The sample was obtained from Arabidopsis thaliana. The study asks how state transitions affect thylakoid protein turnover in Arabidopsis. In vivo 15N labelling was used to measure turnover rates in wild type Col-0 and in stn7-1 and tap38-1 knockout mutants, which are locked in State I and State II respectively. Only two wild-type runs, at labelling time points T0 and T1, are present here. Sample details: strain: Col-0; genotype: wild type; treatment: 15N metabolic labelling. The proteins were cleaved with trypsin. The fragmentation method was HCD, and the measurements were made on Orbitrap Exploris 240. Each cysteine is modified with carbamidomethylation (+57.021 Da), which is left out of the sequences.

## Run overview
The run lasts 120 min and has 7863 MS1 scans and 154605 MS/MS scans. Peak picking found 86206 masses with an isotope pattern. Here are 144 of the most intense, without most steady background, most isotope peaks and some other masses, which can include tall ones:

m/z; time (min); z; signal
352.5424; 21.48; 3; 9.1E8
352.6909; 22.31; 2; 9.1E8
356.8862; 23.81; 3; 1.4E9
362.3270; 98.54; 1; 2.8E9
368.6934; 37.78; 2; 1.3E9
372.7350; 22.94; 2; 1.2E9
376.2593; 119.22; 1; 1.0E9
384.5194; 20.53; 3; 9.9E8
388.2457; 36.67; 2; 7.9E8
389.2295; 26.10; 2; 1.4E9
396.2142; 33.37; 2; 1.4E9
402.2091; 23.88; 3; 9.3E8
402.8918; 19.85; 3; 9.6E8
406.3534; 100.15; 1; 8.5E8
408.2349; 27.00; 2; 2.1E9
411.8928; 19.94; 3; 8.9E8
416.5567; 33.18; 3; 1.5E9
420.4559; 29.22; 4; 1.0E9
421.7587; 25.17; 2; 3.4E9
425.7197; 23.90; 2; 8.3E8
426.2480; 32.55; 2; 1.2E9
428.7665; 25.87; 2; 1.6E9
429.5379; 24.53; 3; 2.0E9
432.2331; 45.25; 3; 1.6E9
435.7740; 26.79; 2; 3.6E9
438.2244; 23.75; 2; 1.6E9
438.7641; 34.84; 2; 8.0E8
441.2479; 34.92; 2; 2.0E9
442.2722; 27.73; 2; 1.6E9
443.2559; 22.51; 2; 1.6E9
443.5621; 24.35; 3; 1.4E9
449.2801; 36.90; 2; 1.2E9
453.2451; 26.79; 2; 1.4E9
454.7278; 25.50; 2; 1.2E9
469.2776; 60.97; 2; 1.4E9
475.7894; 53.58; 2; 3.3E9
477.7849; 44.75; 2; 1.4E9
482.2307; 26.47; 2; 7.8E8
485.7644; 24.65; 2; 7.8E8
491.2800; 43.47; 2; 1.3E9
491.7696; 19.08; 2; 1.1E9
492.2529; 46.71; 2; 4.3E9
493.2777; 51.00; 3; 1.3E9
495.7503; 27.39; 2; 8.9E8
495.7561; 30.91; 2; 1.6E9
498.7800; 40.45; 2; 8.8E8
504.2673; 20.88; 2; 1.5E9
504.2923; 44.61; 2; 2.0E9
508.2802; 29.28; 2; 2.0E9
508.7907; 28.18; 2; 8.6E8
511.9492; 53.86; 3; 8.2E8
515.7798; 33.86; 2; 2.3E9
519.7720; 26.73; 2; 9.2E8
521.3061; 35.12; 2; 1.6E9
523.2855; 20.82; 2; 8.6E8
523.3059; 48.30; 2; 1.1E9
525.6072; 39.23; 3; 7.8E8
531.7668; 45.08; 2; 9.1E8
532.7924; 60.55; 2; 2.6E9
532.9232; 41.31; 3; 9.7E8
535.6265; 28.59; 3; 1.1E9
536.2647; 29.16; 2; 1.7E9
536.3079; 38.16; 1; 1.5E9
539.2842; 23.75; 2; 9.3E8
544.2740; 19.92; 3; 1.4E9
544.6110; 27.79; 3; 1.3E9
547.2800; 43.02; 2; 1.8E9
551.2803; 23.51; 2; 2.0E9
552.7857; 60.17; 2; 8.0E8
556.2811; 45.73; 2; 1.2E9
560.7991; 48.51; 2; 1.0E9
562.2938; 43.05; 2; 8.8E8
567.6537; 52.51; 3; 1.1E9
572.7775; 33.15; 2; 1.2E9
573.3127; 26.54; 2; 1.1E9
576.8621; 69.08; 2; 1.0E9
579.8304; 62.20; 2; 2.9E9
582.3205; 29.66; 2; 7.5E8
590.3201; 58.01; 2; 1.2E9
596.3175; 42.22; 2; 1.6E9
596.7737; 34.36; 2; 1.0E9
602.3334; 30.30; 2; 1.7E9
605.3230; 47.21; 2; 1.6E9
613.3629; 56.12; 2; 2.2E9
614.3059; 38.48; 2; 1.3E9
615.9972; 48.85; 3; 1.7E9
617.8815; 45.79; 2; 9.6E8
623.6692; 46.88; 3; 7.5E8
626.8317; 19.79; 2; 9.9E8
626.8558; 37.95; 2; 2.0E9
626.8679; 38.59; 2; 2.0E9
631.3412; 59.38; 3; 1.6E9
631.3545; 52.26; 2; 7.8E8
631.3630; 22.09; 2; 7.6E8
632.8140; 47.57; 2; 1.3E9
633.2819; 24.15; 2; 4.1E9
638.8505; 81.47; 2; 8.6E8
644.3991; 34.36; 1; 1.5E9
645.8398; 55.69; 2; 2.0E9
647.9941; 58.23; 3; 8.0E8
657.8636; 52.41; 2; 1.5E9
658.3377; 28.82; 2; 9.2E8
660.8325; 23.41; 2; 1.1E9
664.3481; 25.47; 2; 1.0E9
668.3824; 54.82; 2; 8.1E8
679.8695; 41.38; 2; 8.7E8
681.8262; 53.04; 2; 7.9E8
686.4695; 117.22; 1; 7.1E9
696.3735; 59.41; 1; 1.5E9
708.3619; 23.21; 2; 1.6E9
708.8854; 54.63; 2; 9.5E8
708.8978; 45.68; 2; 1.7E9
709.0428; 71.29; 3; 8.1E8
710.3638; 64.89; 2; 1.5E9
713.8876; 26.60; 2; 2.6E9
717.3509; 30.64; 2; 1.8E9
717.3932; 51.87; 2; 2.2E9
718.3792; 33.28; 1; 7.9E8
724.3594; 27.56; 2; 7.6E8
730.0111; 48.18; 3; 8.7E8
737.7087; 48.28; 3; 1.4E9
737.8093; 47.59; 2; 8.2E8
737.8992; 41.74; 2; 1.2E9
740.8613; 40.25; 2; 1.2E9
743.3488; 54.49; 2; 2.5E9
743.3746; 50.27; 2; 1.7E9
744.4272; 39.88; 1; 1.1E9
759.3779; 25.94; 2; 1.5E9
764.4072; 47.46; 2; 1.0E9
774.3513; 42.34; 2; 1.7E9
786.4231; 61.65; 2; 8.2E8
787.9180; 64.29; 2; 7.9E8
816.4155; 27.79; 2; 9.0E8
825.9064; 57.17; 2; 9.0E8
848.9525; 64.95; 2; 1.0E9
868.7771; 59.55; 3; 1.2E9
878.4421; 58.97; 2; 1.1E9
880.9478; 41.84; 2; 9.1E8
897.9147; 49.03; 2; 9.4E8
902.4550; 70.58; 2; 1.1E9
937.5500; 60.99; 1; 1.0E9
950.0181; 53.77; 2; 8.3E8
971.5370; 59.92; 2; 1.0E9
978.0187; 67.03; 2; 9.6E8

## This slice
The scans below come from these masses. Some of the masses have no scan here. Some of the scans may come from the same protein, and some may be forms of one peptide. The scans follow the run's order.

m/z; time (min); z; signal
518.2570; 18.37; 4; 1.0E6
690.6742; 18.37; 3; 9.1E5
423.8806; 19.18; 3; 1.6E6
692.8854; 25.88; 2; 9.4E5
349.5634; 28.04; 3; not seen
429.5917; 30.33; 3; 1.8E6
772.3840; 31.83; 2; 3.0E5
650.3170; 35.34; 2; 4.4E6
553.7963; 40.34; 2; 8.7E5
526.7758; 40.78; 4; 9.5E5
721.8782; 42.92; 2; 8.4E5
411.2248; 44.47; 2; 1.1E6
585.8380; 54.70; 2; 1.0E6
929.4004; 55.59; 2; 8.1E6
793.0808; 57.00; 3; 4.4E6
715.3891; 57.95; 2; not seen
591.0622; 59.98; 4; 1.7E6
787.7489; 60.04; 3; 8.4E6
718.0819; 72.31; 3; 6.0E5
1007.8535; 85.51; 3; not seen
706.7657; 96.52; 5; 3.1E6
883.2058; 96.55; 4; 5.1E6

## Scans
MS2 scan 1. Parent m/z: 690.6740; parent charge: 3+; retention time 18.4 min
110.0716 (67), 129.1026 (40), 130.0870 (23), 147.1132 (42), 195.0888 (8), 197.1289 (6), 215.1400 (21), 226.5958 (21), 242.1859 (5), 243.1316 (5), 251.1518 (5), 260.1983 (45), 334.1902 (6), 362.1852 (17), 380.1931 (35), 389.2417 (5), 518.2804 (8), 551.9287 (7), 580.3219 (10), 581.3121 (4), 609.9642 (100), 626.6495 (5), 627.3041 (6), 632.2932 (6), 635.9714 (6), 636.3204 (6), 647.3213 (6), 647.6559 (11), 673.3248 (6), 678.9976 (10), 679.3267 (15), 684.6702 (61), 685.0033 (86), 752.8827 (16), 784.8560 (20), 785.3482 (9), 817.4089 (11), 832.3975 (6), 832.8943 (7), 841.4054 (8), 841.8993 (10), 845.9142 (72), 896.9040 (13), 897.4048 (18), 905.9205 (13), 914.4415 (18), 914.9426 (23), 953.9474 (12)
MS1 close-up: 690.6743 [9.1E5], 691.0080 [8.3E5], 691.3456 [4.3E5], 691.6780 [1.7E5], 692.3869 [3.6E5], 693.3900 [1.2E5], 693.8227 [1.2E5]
Fragment assignments:
- 147.1132: y1
- 260.1983: y2
- 389.2417: y3
- 518.2804: y4
- 647.3213: y5
- 580.3219: y9++
- 752.8827: y12++
- 817.4089: y13++
- 845.9142: y14++
- 914.4415: y15++
- 609.9642: y15+++
- 647.6559: y16+++
- 243.1316: b2
- 380.1931: b3
- 905.9205: b15++
- 129.1026: y1-H2O
- 130.0870: y1-NH3
- 242.1859: y2-H2O
- 362.1852: b3-H2O
- 896.9040: b15-H2O++
- 897.4048: b15-NH3++
- 953.9474: b16-NH3++
- 215.1400: a2
- 684.6702: p-H2O+++
- 685.0033: p-NH3+++
- 195.0888: internal HG
- 251.1518: internal LH
- 110.0716: Imm-H
- 914.9426: y15++ isotope
Peptide call: ELHGESEEERVKEEEIK
Match confidence: 99%

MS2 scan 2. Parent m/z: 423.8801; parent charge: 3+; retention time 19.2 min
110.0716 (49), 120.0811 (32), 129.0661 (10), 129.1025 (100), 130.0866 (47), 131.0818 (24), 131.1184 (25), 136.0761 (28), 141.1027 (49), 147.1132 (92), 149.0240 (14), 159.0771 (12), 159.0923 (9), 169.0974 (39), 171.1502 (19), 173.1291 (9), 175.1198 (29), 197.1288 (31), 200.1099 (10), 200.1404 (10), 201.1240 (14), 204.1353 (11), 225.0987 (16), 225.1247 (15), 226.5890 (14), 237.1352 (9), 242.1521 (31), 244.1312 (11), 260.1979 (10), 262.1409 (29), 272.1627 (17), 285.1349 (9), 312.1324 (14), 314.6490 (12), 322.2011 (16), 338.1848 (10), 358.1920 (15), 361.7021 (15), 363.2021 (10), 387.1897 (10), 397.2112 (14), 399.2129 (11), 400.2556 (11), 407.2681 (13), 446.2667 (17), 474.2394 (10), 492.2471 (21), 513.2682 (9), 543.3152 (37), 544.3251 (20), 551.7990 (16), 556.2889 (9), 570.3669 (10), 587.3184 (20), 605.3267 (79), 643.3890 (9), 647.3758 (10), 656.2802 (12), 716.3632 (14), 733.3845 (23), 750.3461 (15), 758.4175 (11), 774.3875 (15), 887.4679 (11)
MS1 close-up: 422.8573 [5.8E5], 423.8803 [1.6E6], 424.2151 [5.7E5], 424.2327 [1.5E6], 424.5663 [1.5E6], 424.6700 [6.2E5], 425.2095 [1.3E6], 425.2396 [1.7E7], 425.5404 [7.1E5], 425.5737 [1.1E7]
Fragment assignments:
- 147.1132: y1
- 262.1409: y2
- 446.2667: y4
- 543.3152: y5
- 272.1627: y5++
- 774.3875: y7
- 887.4679: y8
- 556.2889: y10++
- 159.0771: b2
- 656.2802: b6
- 129.1025: y1-H2O
- 130.0866: y1-NH3
- 244.1312: y2-H2O
- 358.1920: y3-NH3
- 131.0818: a2
- 312.1324: internal SSH
- 338.1848: internal SHI
- 397.2112: internal PAID
- 110.0716: Imm-H
Peptide call: ASSHICAPAIDK
Match confidence: 99%

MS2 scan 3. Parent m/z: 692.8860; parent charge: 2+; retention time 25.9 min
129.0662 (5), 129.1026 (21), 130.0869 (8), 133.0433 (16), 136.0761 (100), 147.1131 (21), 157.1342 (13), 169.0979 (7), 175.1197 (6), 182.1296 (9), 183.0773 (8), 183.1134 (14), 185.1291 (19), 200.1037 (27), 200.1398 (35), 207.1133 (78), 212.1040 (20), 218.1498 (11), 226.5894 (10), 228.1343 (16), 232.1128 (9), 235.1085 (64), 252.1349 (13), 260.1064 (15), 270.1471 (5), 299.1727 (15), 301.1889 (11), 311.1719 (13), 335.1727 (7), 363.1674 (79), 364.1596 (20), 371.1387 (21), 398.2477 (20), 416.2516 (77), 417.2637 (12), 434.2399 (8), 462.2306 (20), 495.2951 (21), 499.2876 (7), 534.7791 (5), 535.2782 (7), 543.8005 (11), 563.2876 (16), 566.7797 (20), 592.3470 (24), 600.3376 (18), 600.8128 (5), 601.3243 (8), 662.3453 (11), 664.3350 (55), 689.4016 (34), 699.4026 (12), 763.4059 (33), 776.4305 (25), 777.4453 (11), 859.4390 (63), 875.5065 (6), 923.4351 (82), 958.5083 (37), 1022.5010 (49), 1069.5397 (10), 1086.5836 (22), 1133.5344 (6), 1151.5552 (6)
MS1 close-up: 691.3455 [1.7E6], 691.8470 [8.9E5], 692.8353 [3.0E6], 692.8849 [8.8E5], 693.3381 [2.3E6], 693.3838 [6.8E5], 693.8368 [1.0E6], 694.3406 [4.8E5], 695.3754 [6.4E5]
Fragment assignments:
- 147.1131: y1
- 301.1889: y3
- 398.2477: y4
- 495.2951: y5
- 592.3470: y6
- 689.4016: y7
- 776.4305: y8
- 875.5065: y9
- 1086.5836: y11
- 543.8005: y11++
- 600.8128: y12++
- 185.1291: b2
- 299.1727: b3
- 129.1026: y1-H2O
- 130.0869: y1-NH3
- 157.1342: a2
Peptide call: LANPNVSPPPPPGK
Match confidence: 99%

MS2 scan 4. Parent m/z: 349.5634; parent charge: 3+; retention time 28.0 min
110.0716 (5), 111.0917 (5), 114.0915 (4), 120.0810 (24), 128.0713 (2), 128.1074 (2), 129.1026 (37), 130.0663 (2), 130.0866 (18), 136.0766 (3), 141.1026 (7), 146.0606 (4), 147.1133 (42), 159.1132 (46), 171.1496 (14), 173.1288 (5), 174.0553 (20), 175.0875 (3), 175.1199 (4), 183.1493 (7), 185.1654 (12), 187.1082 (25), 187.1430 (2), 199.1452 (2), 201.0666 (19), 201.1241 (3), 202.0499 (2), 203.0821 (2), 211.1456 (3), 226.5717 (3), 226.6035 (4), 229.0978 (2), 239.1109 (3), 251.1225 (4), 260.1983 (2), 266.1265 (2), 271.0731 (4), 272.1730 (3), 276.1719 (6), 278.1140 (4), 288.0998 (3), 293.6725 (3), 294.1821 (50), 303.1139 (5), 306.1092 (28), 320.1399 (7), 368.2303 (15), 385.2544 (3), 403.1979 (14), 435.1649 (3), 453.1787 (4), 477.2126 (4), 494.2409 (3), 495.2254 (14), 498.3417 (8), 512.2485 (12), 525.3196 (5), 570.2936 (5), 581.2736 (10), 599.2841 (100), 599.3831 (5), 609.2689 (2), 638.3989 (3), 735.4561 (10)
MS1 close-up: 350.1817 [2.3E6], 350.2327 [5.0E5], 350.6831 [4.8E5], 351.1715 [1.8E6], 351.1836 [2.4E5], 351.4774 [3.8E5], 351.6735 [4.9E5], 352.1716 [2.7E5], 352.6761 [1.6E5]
Fragment assignments:
- 147.1133: y1
- 260.1983: y2
- 525.3196: y4
- 638.3989: y5
- 735.4561: y6
- 368.2303: y6++
- 199.1452: b2
- 129.1026: y1-H2O
- 130.0866: y1-NH3
- 171.1496: a2
- 110.0716: Imm-H
Peptide call: VVIPLHQLK
Match confidence: 99%

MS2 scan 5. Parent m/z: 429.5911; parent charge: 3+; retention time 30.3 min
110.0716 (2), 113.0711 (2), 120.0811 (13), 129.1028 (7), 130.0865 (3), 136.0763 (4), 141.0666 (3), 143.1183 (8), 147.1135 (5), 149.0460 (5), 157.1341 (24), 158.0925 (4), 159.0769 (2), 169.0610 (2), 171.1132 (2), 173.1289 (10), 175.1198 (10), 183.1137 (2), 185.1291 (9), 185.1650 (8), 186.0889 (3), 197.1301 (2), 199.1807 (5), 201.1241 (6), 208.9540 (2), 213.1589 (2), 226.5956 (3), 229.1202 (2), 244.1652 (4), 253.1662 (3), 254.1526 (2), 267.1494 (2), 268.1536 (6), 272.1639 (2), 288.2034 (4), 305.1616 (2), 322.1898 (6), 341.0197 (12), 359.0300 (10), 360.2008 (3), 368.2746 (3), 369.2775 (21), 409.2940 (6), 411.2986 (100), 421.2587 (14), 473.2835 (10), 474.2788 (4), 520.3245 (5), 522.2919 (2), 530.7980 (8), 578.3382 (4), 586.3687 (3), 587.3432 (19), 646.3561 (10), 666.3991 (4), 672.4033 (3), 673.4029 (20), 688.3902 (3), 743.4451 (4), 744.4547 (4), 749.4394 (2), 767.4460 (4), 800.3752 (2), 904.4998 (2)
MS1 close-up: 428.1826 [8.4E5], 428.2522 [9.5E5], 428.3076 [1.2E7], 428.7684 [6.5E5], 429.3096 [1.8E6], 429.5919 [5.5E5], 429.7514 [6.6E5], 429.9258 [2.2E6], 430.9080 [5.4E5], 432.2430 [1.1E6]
Fragment assignments:
- 175.1198: y1
- 322.1898: y2
- 421.2587: y3
- 520.3245: y4
- 904.4998: y8
- 530.7980: y9++
- 587.3432: y10++
- 666.3991: b6
- 767.4460: b7
- 158.0925: y1-NH3
- 305.1616: y2-NH3
- 522.2919: y9-NH3++
- 578.3382: y10-H2O++
- 749.4394: b7-H2O
- 199.1807: a2
- 120.0811: Imm-F
Peptide call: ILRPEGTVVFR
Match confidence: 99%

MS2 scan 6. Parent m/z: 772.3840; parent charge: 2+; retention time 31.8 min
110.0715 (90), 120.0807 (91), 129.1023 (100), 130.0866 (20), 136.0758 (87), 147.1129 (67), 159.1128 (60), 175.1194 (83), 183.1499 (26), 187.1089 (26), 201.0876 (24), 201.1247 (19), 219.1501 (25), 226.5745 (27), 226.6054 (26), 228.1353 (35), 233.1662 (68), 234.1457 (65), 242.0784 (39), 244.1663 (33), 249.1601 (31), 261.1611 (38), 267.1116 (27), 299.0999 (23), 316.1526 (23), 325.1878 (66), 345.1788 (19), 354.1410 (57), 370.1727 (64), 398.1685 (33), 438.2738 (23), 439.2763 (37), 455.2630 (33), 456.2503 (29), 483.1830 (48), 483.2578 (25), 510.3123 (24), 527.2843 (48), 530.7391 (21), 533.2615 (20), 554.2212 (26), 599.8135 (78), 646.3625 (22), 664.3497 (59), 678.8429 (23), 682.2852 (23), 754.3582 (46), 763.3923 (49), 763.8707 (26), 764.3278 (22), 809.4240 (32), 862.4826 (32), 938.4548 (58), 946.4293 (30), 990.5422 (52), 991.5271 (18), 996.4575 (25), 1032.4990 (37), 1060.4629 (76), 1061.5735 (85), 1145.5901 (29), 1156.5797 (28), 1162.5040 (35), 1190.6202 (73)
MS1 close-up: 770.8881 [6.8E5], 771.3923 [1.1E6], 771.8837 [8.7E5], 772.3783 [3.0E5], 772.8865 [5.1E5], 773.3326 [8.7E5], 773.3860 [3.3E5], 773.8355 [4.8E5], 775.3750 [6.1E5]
Fragment assignments:
- 175.1194: y1
- 862.4826: y7
- 990.5422: y8
- 1061.5735: y9
- 1190.6202: y10
- 664.3497: y11++
- 354.1410: b3
- 483.1830: b4
- 554.2212: b5
- 682.2852: b6
- 764.3278: b7-NH3
- 763.8707: p-NH3++
- 110.0715: Imm-H
- 120.0807: Imm-F
Peptide call: DTHEAQVQFALER
Match confidence: 99%

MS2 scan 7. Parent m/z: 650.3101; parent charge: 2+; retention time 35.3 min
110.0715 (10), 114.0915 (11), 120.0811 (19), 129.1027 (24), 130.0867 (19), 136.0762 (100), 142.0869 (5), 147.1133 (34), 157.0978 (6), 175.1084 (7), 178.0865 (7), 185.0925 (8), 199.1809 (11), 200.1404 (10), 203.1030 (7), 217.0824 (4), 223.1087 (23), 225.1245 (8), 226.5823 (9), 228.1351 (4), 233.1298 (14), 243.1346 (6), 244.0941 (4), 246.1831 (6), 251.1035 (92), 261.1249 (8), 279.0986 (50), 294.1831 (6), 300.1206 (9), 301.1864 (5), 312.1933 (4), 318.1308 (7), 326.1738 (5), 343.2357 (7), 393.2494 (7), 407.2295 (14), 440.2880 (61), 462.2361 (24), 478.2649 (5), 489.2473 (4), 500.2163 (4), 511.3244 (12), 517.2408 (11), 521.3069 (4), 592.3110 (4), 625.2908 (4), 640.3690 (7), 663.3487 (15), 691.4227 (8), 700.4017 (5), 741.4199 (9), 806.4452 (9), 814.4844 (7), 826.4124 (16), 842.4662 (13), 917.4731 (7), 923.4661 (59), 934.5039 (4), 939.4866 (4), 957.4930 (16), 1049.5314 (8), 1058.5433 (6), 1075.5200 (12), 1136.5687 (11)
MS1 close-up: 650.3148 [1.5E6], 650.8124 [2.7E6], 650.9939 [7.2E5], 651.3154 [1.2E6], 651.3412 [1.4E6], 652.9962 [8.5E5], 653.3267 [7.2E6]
Fragment assignments:
- 147.1133: y1
- 246.1831: y2
- 393.2494: y3
- 521.3069: y4
- 691.4227: y6
- 806.4452: y7
- 934.5039: y8
- 1049.5314: y9
- 1136.5687: y10
- 251.1035: b2
- 129.1027: y1-H2O
- 130.0867: y1-NH3
- 917.4731: y8-NH3
- 223.1087: a2
- 120.0811: Imm-F
- 136.0762: Imm-Y
Peptide call: YSDQN(deam)GLQFVK
Match confidence: 90%

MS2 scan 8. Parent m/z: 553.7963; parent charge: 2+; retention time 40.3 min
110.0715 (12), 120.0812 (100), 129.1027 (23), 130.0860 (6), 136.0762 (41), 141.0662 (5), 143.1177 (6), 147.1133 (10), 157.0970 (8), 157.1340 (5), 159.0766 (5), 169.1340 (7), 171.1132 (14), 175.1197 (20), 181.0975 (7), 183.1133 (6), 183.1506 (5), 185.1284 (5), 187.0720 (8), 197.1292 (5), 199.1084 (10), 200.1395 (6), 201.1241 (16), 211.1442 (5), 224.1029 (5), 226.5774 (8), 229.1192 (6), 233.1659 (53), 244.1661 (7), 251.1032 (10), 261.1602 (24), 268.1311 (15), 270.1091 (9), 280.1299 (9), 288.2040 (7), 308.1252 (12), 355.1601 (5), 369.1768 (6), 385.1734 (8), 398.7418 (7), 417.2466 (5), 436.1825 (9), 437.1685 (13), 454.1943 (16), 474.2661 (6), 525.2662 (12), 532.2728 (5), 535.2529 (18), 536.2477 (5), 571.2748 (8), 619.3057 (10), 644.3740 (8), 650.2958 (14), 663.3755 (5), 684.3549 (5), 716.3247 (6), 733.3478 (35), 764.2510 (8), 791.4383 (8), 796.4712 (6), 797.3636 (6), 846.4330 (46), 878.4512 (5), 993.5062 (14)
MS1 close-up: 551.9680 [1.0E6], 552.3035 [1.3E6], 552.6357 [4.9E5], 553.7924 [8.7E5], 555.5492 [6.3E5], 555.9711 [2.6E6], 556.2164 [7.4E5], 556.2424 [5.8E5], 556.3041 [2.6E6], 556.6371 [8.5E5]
Fragment assignments:
- 175.1197: y1
- 288.2040: y2
- 417.2466: y3
- 532.2728: y4
- 619.3057: y5
- 733.3478: y6
- 846.4330: y7
- 993.5062: y8
- 261.1602: b2
- 716.3247: y6-NH3
- 233.1659: a2
- 120.0812: Imm-F
Peptide call: LFINSDELR
Match confidence: 99%

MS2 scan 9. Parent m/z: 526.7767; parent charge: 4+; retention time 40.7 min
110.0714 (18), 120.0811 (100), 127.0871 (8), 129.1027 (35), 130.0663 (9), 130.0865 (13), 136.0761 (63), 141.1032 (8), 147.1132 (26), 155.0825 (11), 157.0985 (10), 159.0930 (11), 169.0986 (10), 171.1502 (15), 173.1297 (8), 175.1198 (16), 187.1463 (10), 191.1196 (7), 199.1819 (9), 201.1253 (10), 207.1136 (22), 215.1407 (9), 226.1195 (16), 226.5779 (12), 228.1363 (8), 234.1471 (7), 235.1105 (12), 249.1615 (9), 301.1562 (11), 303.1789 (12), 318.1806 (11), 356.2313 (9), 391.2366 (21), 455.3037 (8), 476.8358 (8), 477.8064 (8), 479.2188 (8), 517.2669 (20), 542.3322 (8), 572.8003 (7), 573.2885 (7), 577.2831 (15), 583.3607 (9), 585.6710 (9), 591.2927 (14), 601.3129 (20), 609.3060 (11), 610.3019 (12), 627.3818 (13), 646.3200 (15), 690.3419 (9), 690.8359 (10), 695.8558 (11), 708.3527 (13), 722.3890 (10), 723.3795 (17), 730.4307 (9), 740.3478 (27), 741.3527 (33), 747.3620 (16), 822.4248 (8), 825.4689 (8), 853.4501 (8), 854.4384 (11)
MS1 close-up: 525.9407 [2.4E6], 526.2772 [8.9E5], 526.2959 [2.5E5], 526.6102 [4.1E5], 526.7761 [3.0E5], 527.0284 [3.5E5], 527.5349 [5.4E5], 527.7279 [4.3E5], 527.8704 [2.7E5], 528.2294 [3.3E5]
Fragment assignments:
- 147.1132: y1
- 318.1806: y3
- 601.3129: y5
- 301.1562: y5++
- 708.3527: y12++
- 356.2313: b4
- 455.3037: b5
- 542.3322: b6
- 646.3200: b12++
- 695.8558: b13++
- 129.1027: y1-H2O
- 130.0865: y1-NH3
- 169.0986: b2-NH3
- 573.2885: b11-NH3++
- 228.1363: internal GVA
- 120.0811: Imm-F
- 159.0930: Imm-W
Peptide call: KGVAVSFSDDREVLPWNGK
Match confidence: 99%

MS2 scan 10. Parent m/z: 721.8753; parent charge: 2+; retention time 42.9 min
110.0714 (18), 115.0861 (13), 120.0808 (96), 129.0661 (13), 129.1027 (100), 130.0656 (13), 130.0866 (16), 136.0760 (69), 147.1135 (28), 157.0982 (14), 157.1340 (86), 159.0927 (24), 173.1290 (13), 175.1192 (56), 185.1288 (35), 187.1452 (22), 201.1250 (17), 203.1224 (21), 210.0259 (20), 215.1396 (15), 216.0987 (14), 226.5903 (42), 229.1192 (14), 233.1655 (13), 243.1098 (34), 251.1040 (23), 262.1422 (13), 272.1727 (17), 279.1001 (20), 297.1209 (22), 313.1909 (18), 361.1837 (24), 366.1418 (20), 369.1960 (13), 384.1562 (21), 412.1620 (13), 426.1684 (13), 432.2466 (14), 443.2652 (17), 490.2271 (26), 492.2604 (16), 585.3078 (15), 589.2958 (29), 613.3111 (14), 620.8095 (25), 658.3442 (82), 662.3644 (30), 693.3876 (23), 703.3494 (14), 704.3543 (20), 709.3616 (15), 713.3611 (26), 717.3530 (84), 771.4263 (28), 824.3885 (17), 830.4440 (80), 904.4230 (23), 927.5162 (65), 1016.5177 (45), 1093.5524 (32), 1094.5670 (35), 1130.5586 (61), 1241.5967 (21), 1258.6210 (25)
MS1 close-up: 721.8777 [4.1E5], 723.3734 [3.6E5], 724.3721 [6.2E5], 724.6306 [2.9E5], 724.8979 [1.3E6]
Fragment assignments:
- 175.1192: y1
- 361.1837: y3
- 490.2271: y4
- 589.2958: y5
- 717.3530: y6
- 830.4440: y7
- 1016.5177: y8
- 1130.5586: y9
- 1258.6210: y10
- 185.1288: b2
- 313.1909: b3
- 613.3111: b5
- 1241.5967: y10-NH3
- 620.8095: y10-H2O++
- 709.3616: b6-NH3
- 157.1340: a2
- 713.3611: p-NH3++
- 159.0927: Imm-W
Peptide call: AIQNWIQVEGER
Match confidence: 99%

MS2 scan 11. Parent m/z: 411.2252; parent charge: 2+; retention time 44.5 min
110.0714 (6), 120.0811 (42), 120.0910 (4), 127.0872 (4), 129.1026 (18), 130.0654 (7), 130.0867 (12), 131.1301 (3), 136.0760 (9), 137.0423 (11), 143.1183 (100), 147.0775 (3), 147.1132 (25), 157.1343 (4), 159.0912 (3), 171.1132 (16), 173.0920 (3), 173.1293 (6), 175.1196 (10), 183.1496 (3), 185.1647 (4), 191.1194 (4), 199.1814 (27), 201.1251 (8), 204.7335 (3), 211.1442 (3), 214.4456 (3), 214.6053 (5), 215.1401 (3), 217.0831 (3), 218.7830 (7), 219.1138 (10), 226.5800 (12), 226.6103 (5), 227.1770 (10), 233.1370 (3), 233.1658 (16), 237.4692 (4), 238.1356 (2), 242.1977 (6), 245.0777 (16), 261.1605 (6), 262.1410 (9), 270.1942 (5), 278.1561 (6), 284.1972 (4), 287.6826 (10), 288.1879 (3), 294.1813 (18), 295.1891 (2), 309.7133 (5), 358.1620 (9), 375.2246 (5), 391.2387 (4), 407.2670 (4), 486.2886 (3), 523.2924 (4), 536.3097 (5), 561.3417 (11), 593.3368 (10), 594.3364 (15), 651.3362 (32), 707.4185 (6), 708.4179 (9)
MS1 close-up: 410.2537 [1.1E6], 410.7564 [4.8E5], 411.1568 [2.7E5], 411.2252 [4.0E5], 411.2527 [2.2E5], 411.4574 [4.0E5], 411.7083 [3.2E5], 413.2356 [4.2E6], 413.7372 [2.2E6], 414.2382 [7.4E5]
Fragment assignments:
- 147.1132: y1
- 294.1813: y2
- 407.2670: y3
- 536.3097: y4
- 651.3362: y5
- 171.1132: b2
- 129.1026: y1-H2O
- 130.0867: y1-NH3
- 143.1183: a2
- 217.0831: internal DE-CO
- 233.1658: internal LF-CO
- 245.0777: internal DE
- 261.1605: internal LF
- 358.1620: internal LDE
- 120.0811: Imm-F
Peptide call: GLDELFK
Match confidence: 95%

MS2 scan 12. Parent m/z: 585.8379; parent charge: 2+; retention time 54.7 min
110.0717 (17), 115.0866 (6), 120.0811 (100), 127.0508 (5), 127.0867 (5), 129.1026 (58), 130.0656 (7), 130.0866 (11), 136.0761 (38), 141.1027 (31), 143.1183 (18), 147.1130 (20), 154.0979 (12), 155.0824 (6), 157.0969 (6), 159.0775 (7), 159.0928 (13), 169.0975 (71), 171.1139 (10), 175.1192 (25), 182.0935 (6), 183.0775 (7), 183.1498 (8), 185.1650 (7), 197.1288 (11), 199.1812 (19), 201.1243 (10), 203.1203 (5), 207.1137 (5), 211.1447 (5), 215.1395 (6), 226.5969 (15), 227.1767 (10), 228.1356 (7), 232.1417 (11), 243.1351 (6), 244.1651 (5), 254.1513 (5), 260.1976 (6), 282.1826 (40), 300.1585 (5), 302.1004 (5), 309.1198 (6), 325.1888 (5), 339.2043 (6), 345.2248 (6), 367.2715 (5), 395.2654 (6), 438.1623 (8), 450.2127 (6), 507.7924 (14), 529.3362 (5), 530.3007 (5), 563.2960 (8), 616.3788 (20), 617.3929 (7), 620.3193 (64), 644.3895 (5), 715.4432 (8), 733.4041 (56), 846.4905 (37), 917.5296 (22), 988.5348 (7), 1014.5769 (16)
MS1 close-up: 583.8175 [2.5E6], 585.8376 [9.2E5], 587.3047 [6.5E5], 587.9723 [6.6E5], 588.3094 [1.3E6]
Fragment assignments:
- 175.1192: y1
- 450.2127: y4
- 563.2960: y5
- 620.3193: y6
- 733.4041: y7
- 846.4905: y8
- 917.5296: y9
- 1014.5769: y10
- 507.7924: y10++
- 157.0969: b2
- 254.1513: b3
- 325.1888: b4
- 129.1026: a2
- 282.1826: internal PAI
- 395.2654: internal PAII
Peptide call: GVPAIIGIMGSR
Match confidence: 99%

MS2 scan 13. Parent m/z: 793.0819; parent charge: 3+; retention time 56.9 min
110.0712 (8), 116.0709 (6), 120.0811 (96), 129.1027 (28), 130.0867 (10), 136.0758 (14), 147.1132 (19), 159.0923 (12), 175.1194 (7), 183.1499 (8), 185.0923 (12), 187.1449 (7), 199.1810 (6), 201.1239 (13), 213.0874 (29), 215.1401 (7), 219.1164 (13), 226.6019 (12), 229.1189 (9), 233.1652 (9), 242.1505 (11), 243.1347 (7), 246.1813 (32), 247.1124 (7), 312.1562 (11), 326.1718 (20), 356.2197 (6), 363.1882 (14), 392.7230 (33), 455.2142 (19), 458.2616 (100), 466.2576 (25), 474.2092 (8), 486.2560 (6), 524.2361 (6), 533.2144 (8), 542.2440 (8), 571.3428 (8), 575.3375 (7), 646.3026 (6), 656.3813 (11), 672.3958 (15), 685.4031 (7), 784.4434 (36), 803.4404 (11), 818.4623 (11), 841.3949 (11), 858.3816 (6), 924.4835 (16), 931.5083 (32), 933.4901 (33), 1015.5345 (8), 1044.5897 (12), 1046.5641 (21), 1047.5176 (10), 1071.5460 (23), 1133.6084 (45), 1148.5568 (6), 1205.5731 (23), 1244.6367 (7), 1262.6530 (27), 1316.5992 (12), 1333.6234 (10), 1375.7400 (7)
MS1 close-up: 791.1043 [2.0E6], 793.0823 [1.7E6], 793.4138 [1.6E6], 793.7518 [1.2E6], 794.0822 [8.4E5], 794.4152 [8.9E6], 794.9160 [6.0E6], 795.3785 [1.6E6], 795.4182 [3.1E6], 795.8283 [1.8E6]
Fragment assignments:
- 147.1132: y1
- 246.1813: y2
- 458.2616: y4
- 571.3428: y5
- 672.3958: y6
- 803.4404: y7
- 1047.5176: y9
- 1148.5568: y10
- 1205.5731: y11
- 1333.6234: y12
- 247.1124: b2
- 656.3813: b6
- 784.4434: b7
- 392.7230: b7++
- 931.5083: b8
- 466.2576: b8++
- 1044.5897: b9
- 129.1027: y1-H2O
- 130.0867: y1-NH3
- 1316.5992: y12-NH3
- 219.1164: a2
- 185.0923: internal PD-CO
- 187.1449: internal TI-CO
- 213.0874: internal PD
- 215.1401: internal TI
- 242.1505: internal LQ
- 312.1562: internal PDV
- 326.1718: internal IPD
- 120.0811: Imm-F
Peptide call: M(ox)VKPALQFIQGTDEMTIPDVK
Match confidence: 98%

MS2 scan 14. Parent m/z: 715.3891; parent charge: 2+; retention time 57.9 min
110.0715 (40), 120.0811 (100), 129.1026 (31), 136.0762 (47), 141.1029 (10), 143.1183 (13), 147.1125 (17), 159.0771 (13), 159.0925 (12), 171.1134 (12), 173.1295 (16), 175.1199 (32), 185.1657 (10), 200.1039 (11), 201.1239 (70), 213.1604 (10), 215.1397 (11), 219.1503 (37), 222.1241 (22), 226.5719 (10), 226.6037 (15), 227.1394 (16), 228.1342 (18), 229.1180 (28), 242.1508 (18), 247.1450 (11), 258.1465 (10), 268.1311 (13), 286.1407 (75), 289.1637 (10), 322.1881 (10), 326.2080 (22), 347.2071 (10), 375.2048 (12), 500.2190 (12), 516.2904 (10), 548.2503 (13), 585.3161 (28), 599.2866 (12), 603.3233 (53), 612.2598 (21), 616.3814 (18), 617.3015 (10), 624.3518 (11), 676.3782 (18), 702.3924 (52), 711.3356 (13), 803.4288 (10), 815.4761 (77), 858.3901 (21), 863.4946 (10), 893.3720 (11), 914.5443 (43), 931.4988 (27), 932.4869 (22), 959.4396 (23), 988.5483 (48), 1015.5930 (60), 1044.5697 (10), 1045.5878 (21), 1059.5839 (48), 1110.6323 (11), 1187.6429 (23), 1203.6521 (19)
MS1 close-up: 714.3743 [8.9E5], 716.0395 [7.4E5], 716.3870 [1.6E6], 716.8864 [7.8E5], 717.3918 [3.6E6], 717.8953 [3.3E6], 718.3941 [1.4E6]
Fragment assignments:
- 175.1199: y1
- 347.2071: y3
- 803.4288: y7
- 931.4988: y8
- 1044.5697: y9
- 159.0771: b2
- 258.1465: b3
Peptide call: SAVQLQDLLDATR
Match confidence: 90%

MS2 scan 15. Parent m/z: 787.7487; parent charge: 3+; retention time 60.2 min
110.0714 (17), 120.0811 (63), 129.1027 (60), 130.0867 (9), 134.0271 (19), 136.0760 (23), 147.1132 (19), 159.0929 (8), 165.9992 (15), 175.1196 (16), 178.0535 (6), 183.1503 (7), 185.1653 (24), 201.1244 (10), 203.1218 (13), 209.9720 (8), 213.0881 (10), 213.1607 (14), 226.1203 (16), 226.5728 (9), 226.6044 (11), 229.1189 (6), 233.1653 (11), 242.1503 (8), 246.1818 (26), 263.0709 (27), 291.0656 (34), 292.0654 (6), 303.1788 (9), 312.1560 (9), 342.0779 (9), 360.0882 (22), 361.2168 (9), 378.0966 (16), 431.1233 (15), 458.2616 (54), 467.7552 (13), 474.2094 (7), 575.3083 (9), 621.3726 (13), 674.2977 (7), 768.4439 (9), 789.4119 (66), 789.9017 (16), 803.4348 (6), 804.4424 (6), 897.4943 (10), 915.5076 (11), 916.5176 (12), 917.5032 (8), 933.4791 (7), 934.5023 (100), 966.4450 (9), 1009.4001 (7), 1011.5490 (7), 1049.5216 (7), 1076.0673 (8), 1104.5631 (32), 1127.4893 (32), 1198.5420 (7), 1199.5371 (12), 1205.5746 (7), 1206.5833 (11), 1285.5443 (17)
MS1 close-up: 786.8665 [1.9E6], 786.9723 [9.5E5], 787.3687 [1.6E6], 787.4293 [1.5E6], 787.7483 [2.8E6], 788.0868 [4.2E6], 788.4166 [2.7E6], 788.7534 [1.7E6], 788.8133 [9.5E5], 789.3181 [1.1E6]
Against scan 13, this peptide measures about 16.00 Da lighter. The peaks in common include scan 13's y1, y2, y4, y7 and y11. Moved by the same mass: that scan's b7 to 768.4439, b8 to 915.5076.
Fragment assignments:
- 147.1132: y1
- 246.1818: y2
- 458.2616: y4
- 803.4348: y7
- 1205.5746: y11
- 768.4439: b7
- 915.5076: b8
- 129.1027: y1-H2O
- 130.0867: y1-NH3
- 1049.5216: b19-H2O++
- 203.1218: a2
- 312.1560: internal PDV
- 120.0811: Imm-F
- 804.4424: y7 isotope
- 916.5176: b8 isotope
Peptide call: MVKPALQFIQGTDEMTIPDVK
Match confidence: 90%

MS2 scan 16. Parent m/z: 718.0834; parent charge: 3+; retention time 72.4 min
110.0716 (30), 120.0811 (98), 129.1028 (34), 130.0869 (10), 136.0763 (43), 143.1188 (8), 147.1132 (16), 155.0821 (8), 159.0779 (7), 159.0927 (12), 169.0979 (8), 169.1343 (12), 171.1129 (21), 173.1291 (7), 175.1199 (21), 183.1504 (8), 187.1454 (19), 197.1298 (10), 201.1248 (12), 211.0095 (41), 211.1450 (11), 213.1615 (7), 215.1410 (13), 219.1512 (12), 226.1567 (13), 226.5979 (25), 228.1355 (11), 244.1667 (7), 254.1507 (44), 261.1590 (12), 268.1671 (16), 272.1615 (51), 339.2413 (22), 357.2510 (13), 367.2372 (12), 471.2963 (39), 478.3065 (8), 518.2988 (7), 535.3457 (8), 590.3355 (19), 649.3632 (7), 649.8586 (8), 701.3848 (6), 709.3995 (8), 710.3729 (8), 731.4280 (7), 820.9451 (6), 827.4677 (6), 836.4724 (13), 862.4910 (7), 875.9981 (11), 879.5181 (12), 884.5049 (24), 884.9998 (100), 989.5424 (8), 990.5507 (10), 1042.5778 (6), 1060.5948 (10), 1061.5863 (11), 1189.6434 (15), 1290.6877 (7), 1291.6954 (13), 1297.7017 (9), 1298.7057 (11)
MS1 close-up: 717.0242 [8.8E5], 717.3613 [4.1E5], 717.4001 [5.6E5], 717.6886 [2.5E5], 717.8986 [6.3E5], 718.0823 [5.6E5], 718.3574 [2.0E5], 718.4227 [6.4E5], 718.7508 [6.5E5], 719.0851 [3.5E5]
Fragment assignments:
- 147.1132: y1
- 261.1590: y2
- 471.2963: y4
- 709.3995: y6
- 879.5181: y8
- 1042.5778: y9
- 1189.6434: y10
- 1290.6877: y11
- 884.5049: y16++
- 171.1129: b2
- 272.1615: b3
- 129.1028: y1-H2O
- 130.0869: y1-NH3
- 862.4910: y8-NH3
- 827.4677: y15-NH3++
- 875.9981: y16-NH3++
- 254.1507: b3-H2O
- 367.2372: b4-H2O
- 143.1188: a2
- 244.1667: a3
- 155.0821: internal PG
- 159.0779: internal GT
- 183.1504: internal LP-CO
- 187.1454: internal TL-CO
- 197.1298: internal TL-H2O
- 211.1450: internal LP
- 215.1410: internal TL
- 228.1355: internal LN
- 268.1671: internal PGL
- 478.3065: internal PPGLI
- 110.0716: Imm-H
- 120.0811: Imm-F
- 136.0763: Imm-Y
Peptide call: LGTLPPGLITFYGLTHPLNK
Match confidence: 99%

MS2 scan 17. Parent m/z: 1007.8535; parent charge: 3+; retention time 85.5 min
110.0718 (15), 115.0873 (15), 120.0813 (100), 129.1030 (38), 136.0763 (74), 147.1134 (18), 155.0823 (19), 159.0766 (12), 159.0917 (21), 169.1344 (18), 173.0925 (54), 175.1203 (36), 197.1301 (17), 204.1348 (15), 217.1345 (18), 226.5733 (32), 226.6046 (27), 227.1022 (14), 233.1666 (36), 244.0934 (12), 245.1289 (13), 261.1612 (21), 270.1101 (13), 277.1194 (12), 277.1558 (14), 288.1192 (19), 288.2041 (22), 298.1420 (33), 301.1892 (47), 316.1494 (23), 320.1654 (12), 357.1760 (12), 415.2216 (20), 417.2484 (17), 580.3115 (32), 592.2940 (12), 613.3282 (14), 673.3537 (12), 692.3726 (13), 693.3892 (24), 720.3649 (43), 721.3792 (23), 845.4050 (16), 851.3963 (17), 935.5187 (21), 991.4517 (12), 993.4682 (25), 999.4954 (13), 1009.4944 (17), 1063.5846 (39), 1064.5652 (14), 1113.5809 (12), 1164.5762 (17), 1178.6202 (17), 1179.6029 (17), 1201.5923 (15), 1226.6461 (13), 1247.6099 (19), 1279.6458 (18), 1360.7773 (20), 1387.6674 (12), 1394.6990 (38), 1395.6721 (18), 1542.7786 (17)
Fragment assignments:
- 175.1203: y1
- 288.2041: y2
- 417.2484: y3
- 580.3115: y4
- 693.3892: y5
- 935.5187: y7
- 1063.5846: y9
- 1178.6202: y10
- 1279.6458: y11
- 1394.6990: y12
- 316.1494: b3
- 415.2216: b4
- 613.3282: b12++
- 298.1420: b3-H2O
- 999.4954: b20-H2O++
- 244.0934: internal N(deam)GA
- 120.0813: Imm-F
- 136.0763: Imm-Y
Peptide call: DSLVQSGAKPELIAAFDTN(deam)GAELLYEIR
Match confidence: 90%

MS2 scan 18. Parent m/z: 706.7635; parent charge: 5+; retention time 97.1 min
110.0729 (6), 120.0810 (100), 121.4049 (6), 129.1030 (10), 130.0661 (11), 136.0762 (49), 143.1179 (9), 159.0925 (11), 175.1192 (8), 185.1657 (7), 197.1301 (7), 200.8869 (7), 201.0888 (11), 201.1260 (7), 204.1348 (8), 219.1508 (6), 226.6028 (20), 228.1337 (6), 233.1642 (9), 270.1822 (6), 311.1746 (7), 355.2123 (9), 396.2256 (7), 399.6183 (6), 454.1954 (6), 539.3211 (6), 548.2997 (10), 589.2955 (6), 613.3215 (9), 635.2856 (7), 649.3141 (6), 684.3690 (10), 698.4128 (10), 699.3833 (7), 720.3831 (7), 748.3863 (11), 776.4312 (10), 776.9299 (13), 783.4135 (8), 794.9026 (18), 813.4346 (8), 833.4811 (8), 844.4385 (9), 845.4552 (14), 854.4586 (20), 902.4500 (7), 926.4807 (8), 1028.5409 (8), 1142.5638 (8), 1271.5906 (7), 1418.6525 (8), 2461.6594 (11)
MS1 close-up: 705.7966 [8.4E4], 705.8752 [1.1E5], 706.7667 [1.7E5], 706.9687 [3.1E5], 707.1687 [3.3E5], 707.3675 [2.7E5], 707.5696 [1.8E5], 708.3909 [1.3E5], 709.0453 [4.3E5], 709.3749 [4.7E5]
Fragment assignments:
- 355.2123: y3
- 539.3211: y5
- 926.4807: y8
- 1142.5638: y10
- 1271.5906: y11
- 1418.6525: y12
- 794.9026: y14++
- 844.4385: y15++
- 783.4135: b7
- 854.4586: b8
- 548.2997: b10++
- 748.3863: b14++
- 129.1030: y1-H2O
- 201.1260: y2-NH3
- 201.0888: internal EA
- 228.1337: internal NL
- 270.1822: internal LVG
- 110.0729: Imm-H
- 120.0810: Imm-F
- 136.0762: Imm-Y
Peptide call: FQSHAVLALQEAAEAYLVGLFEDTNLCAIHAK
Match confidence: 90%

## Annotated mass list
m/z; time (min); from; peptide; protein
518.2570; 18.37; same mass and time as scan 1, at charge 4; ELHGESEEERVKEEEIK; RAF1.1
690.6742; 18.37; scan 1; ELHGESEEERVKEEEIK; RAF1.1
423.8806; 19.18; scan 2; ASSHICAPAIDK; hypothetical protein (A0A7G2F1K9)
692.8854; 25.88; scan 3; LANPNVSPPPPPGK; hypothetical protein (A0A7G2F1K9)
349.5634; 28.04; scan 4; VVIPLHQLK; GEM (or a close relative)
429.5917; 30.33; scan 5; ILRPEGTVVFR; At1g33170
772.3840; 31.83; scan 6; DTHEAQVQFALER; At1g33170 (or a close relative)
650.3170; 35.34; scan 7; YSDQN(deam)GLQFVK; PSB28
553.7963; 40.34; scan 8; LFINSDELR; VIP1
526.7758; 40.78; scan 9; KGVAVSFSDDREVLPWNGK; RAF1.1
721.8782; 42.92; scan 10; AIQNWIQVEGER; At1g33170
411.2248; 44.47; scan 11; GLDELFK; VIP1 (or a close relative)
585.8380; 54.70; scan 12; GVPAIIGIMGSR; At1g33170 (or a close relative)
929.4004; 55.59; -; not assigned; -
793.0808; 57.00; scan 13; M(ox)VKPALQFIQGTDEMTIPDVK; PSB28
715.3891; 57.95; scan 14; SAVQLQDLLDATR; VIP1
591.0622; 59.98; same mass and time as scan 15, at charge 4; MVKPALQFIQGTDEMTIPDVK; PSB28
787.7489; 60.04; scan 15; MVKPALQFIQGTDEMTIPDVK; PSB28
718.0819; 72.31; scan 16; LGTLPPGLITFYGLTHPLNK; GAUT1
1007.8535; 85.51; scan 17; DSLVQSGAKPELIAAFDTN(deam)GAELLYEIR; RAF1.1
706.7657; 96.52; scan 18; FQSHAVLALQEAAEAYLVGLFEDTNLCAIHAK; HTR4 (or a close relative)
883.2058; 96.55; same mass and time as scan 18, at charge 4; FQSHAVLALQEAAEAYLVGLFEDTNLCAIHAK; HTR4 (or a close relative)

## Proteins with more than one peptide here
- Scans 1, 9 and 17: 3 peptides of Rubisco accumulation factor 1.1, chloroplastic (RAF1.1, Q9LKR8). These scans cover residues 130-157, 253-269 and 343-361 of its 434 residues.
- Scans 2 and 3: 2 peptides of hypothetical protein (AT9943_LOCUS16906, A0A7G2F1K9). These scans cover residues 44-55 and 347-360 of its 443 residues.
- Scans 5, 6, 10 and 12: 4 peptides of Probable methyltransferase PMT18 (At1g33170, Q9C884). These scans cover residues 189-200, 263-287 and 581-591 of its 639 residues. 2 of the peptides could also come from a close relative.
- Scans 7, 13 and 15: 2 peptides of Photosystem II reaction center PSB28 protein, chloroplastic (PSB28, Q8W0Y8). These scans cover residues 69-89 and 171-181 of its 183 residues.
- Scans 8, 11 and 14: 3 peptides of Inositol hexakisphosphate and diphosphoinositol-pentakisphosphate kinase VIP1 (VIP1, F4J8C6). These scans cover residues 411-423, 749-755 and 832-840 of its 1050 residues. 1 of the peptides could also come from a close relative.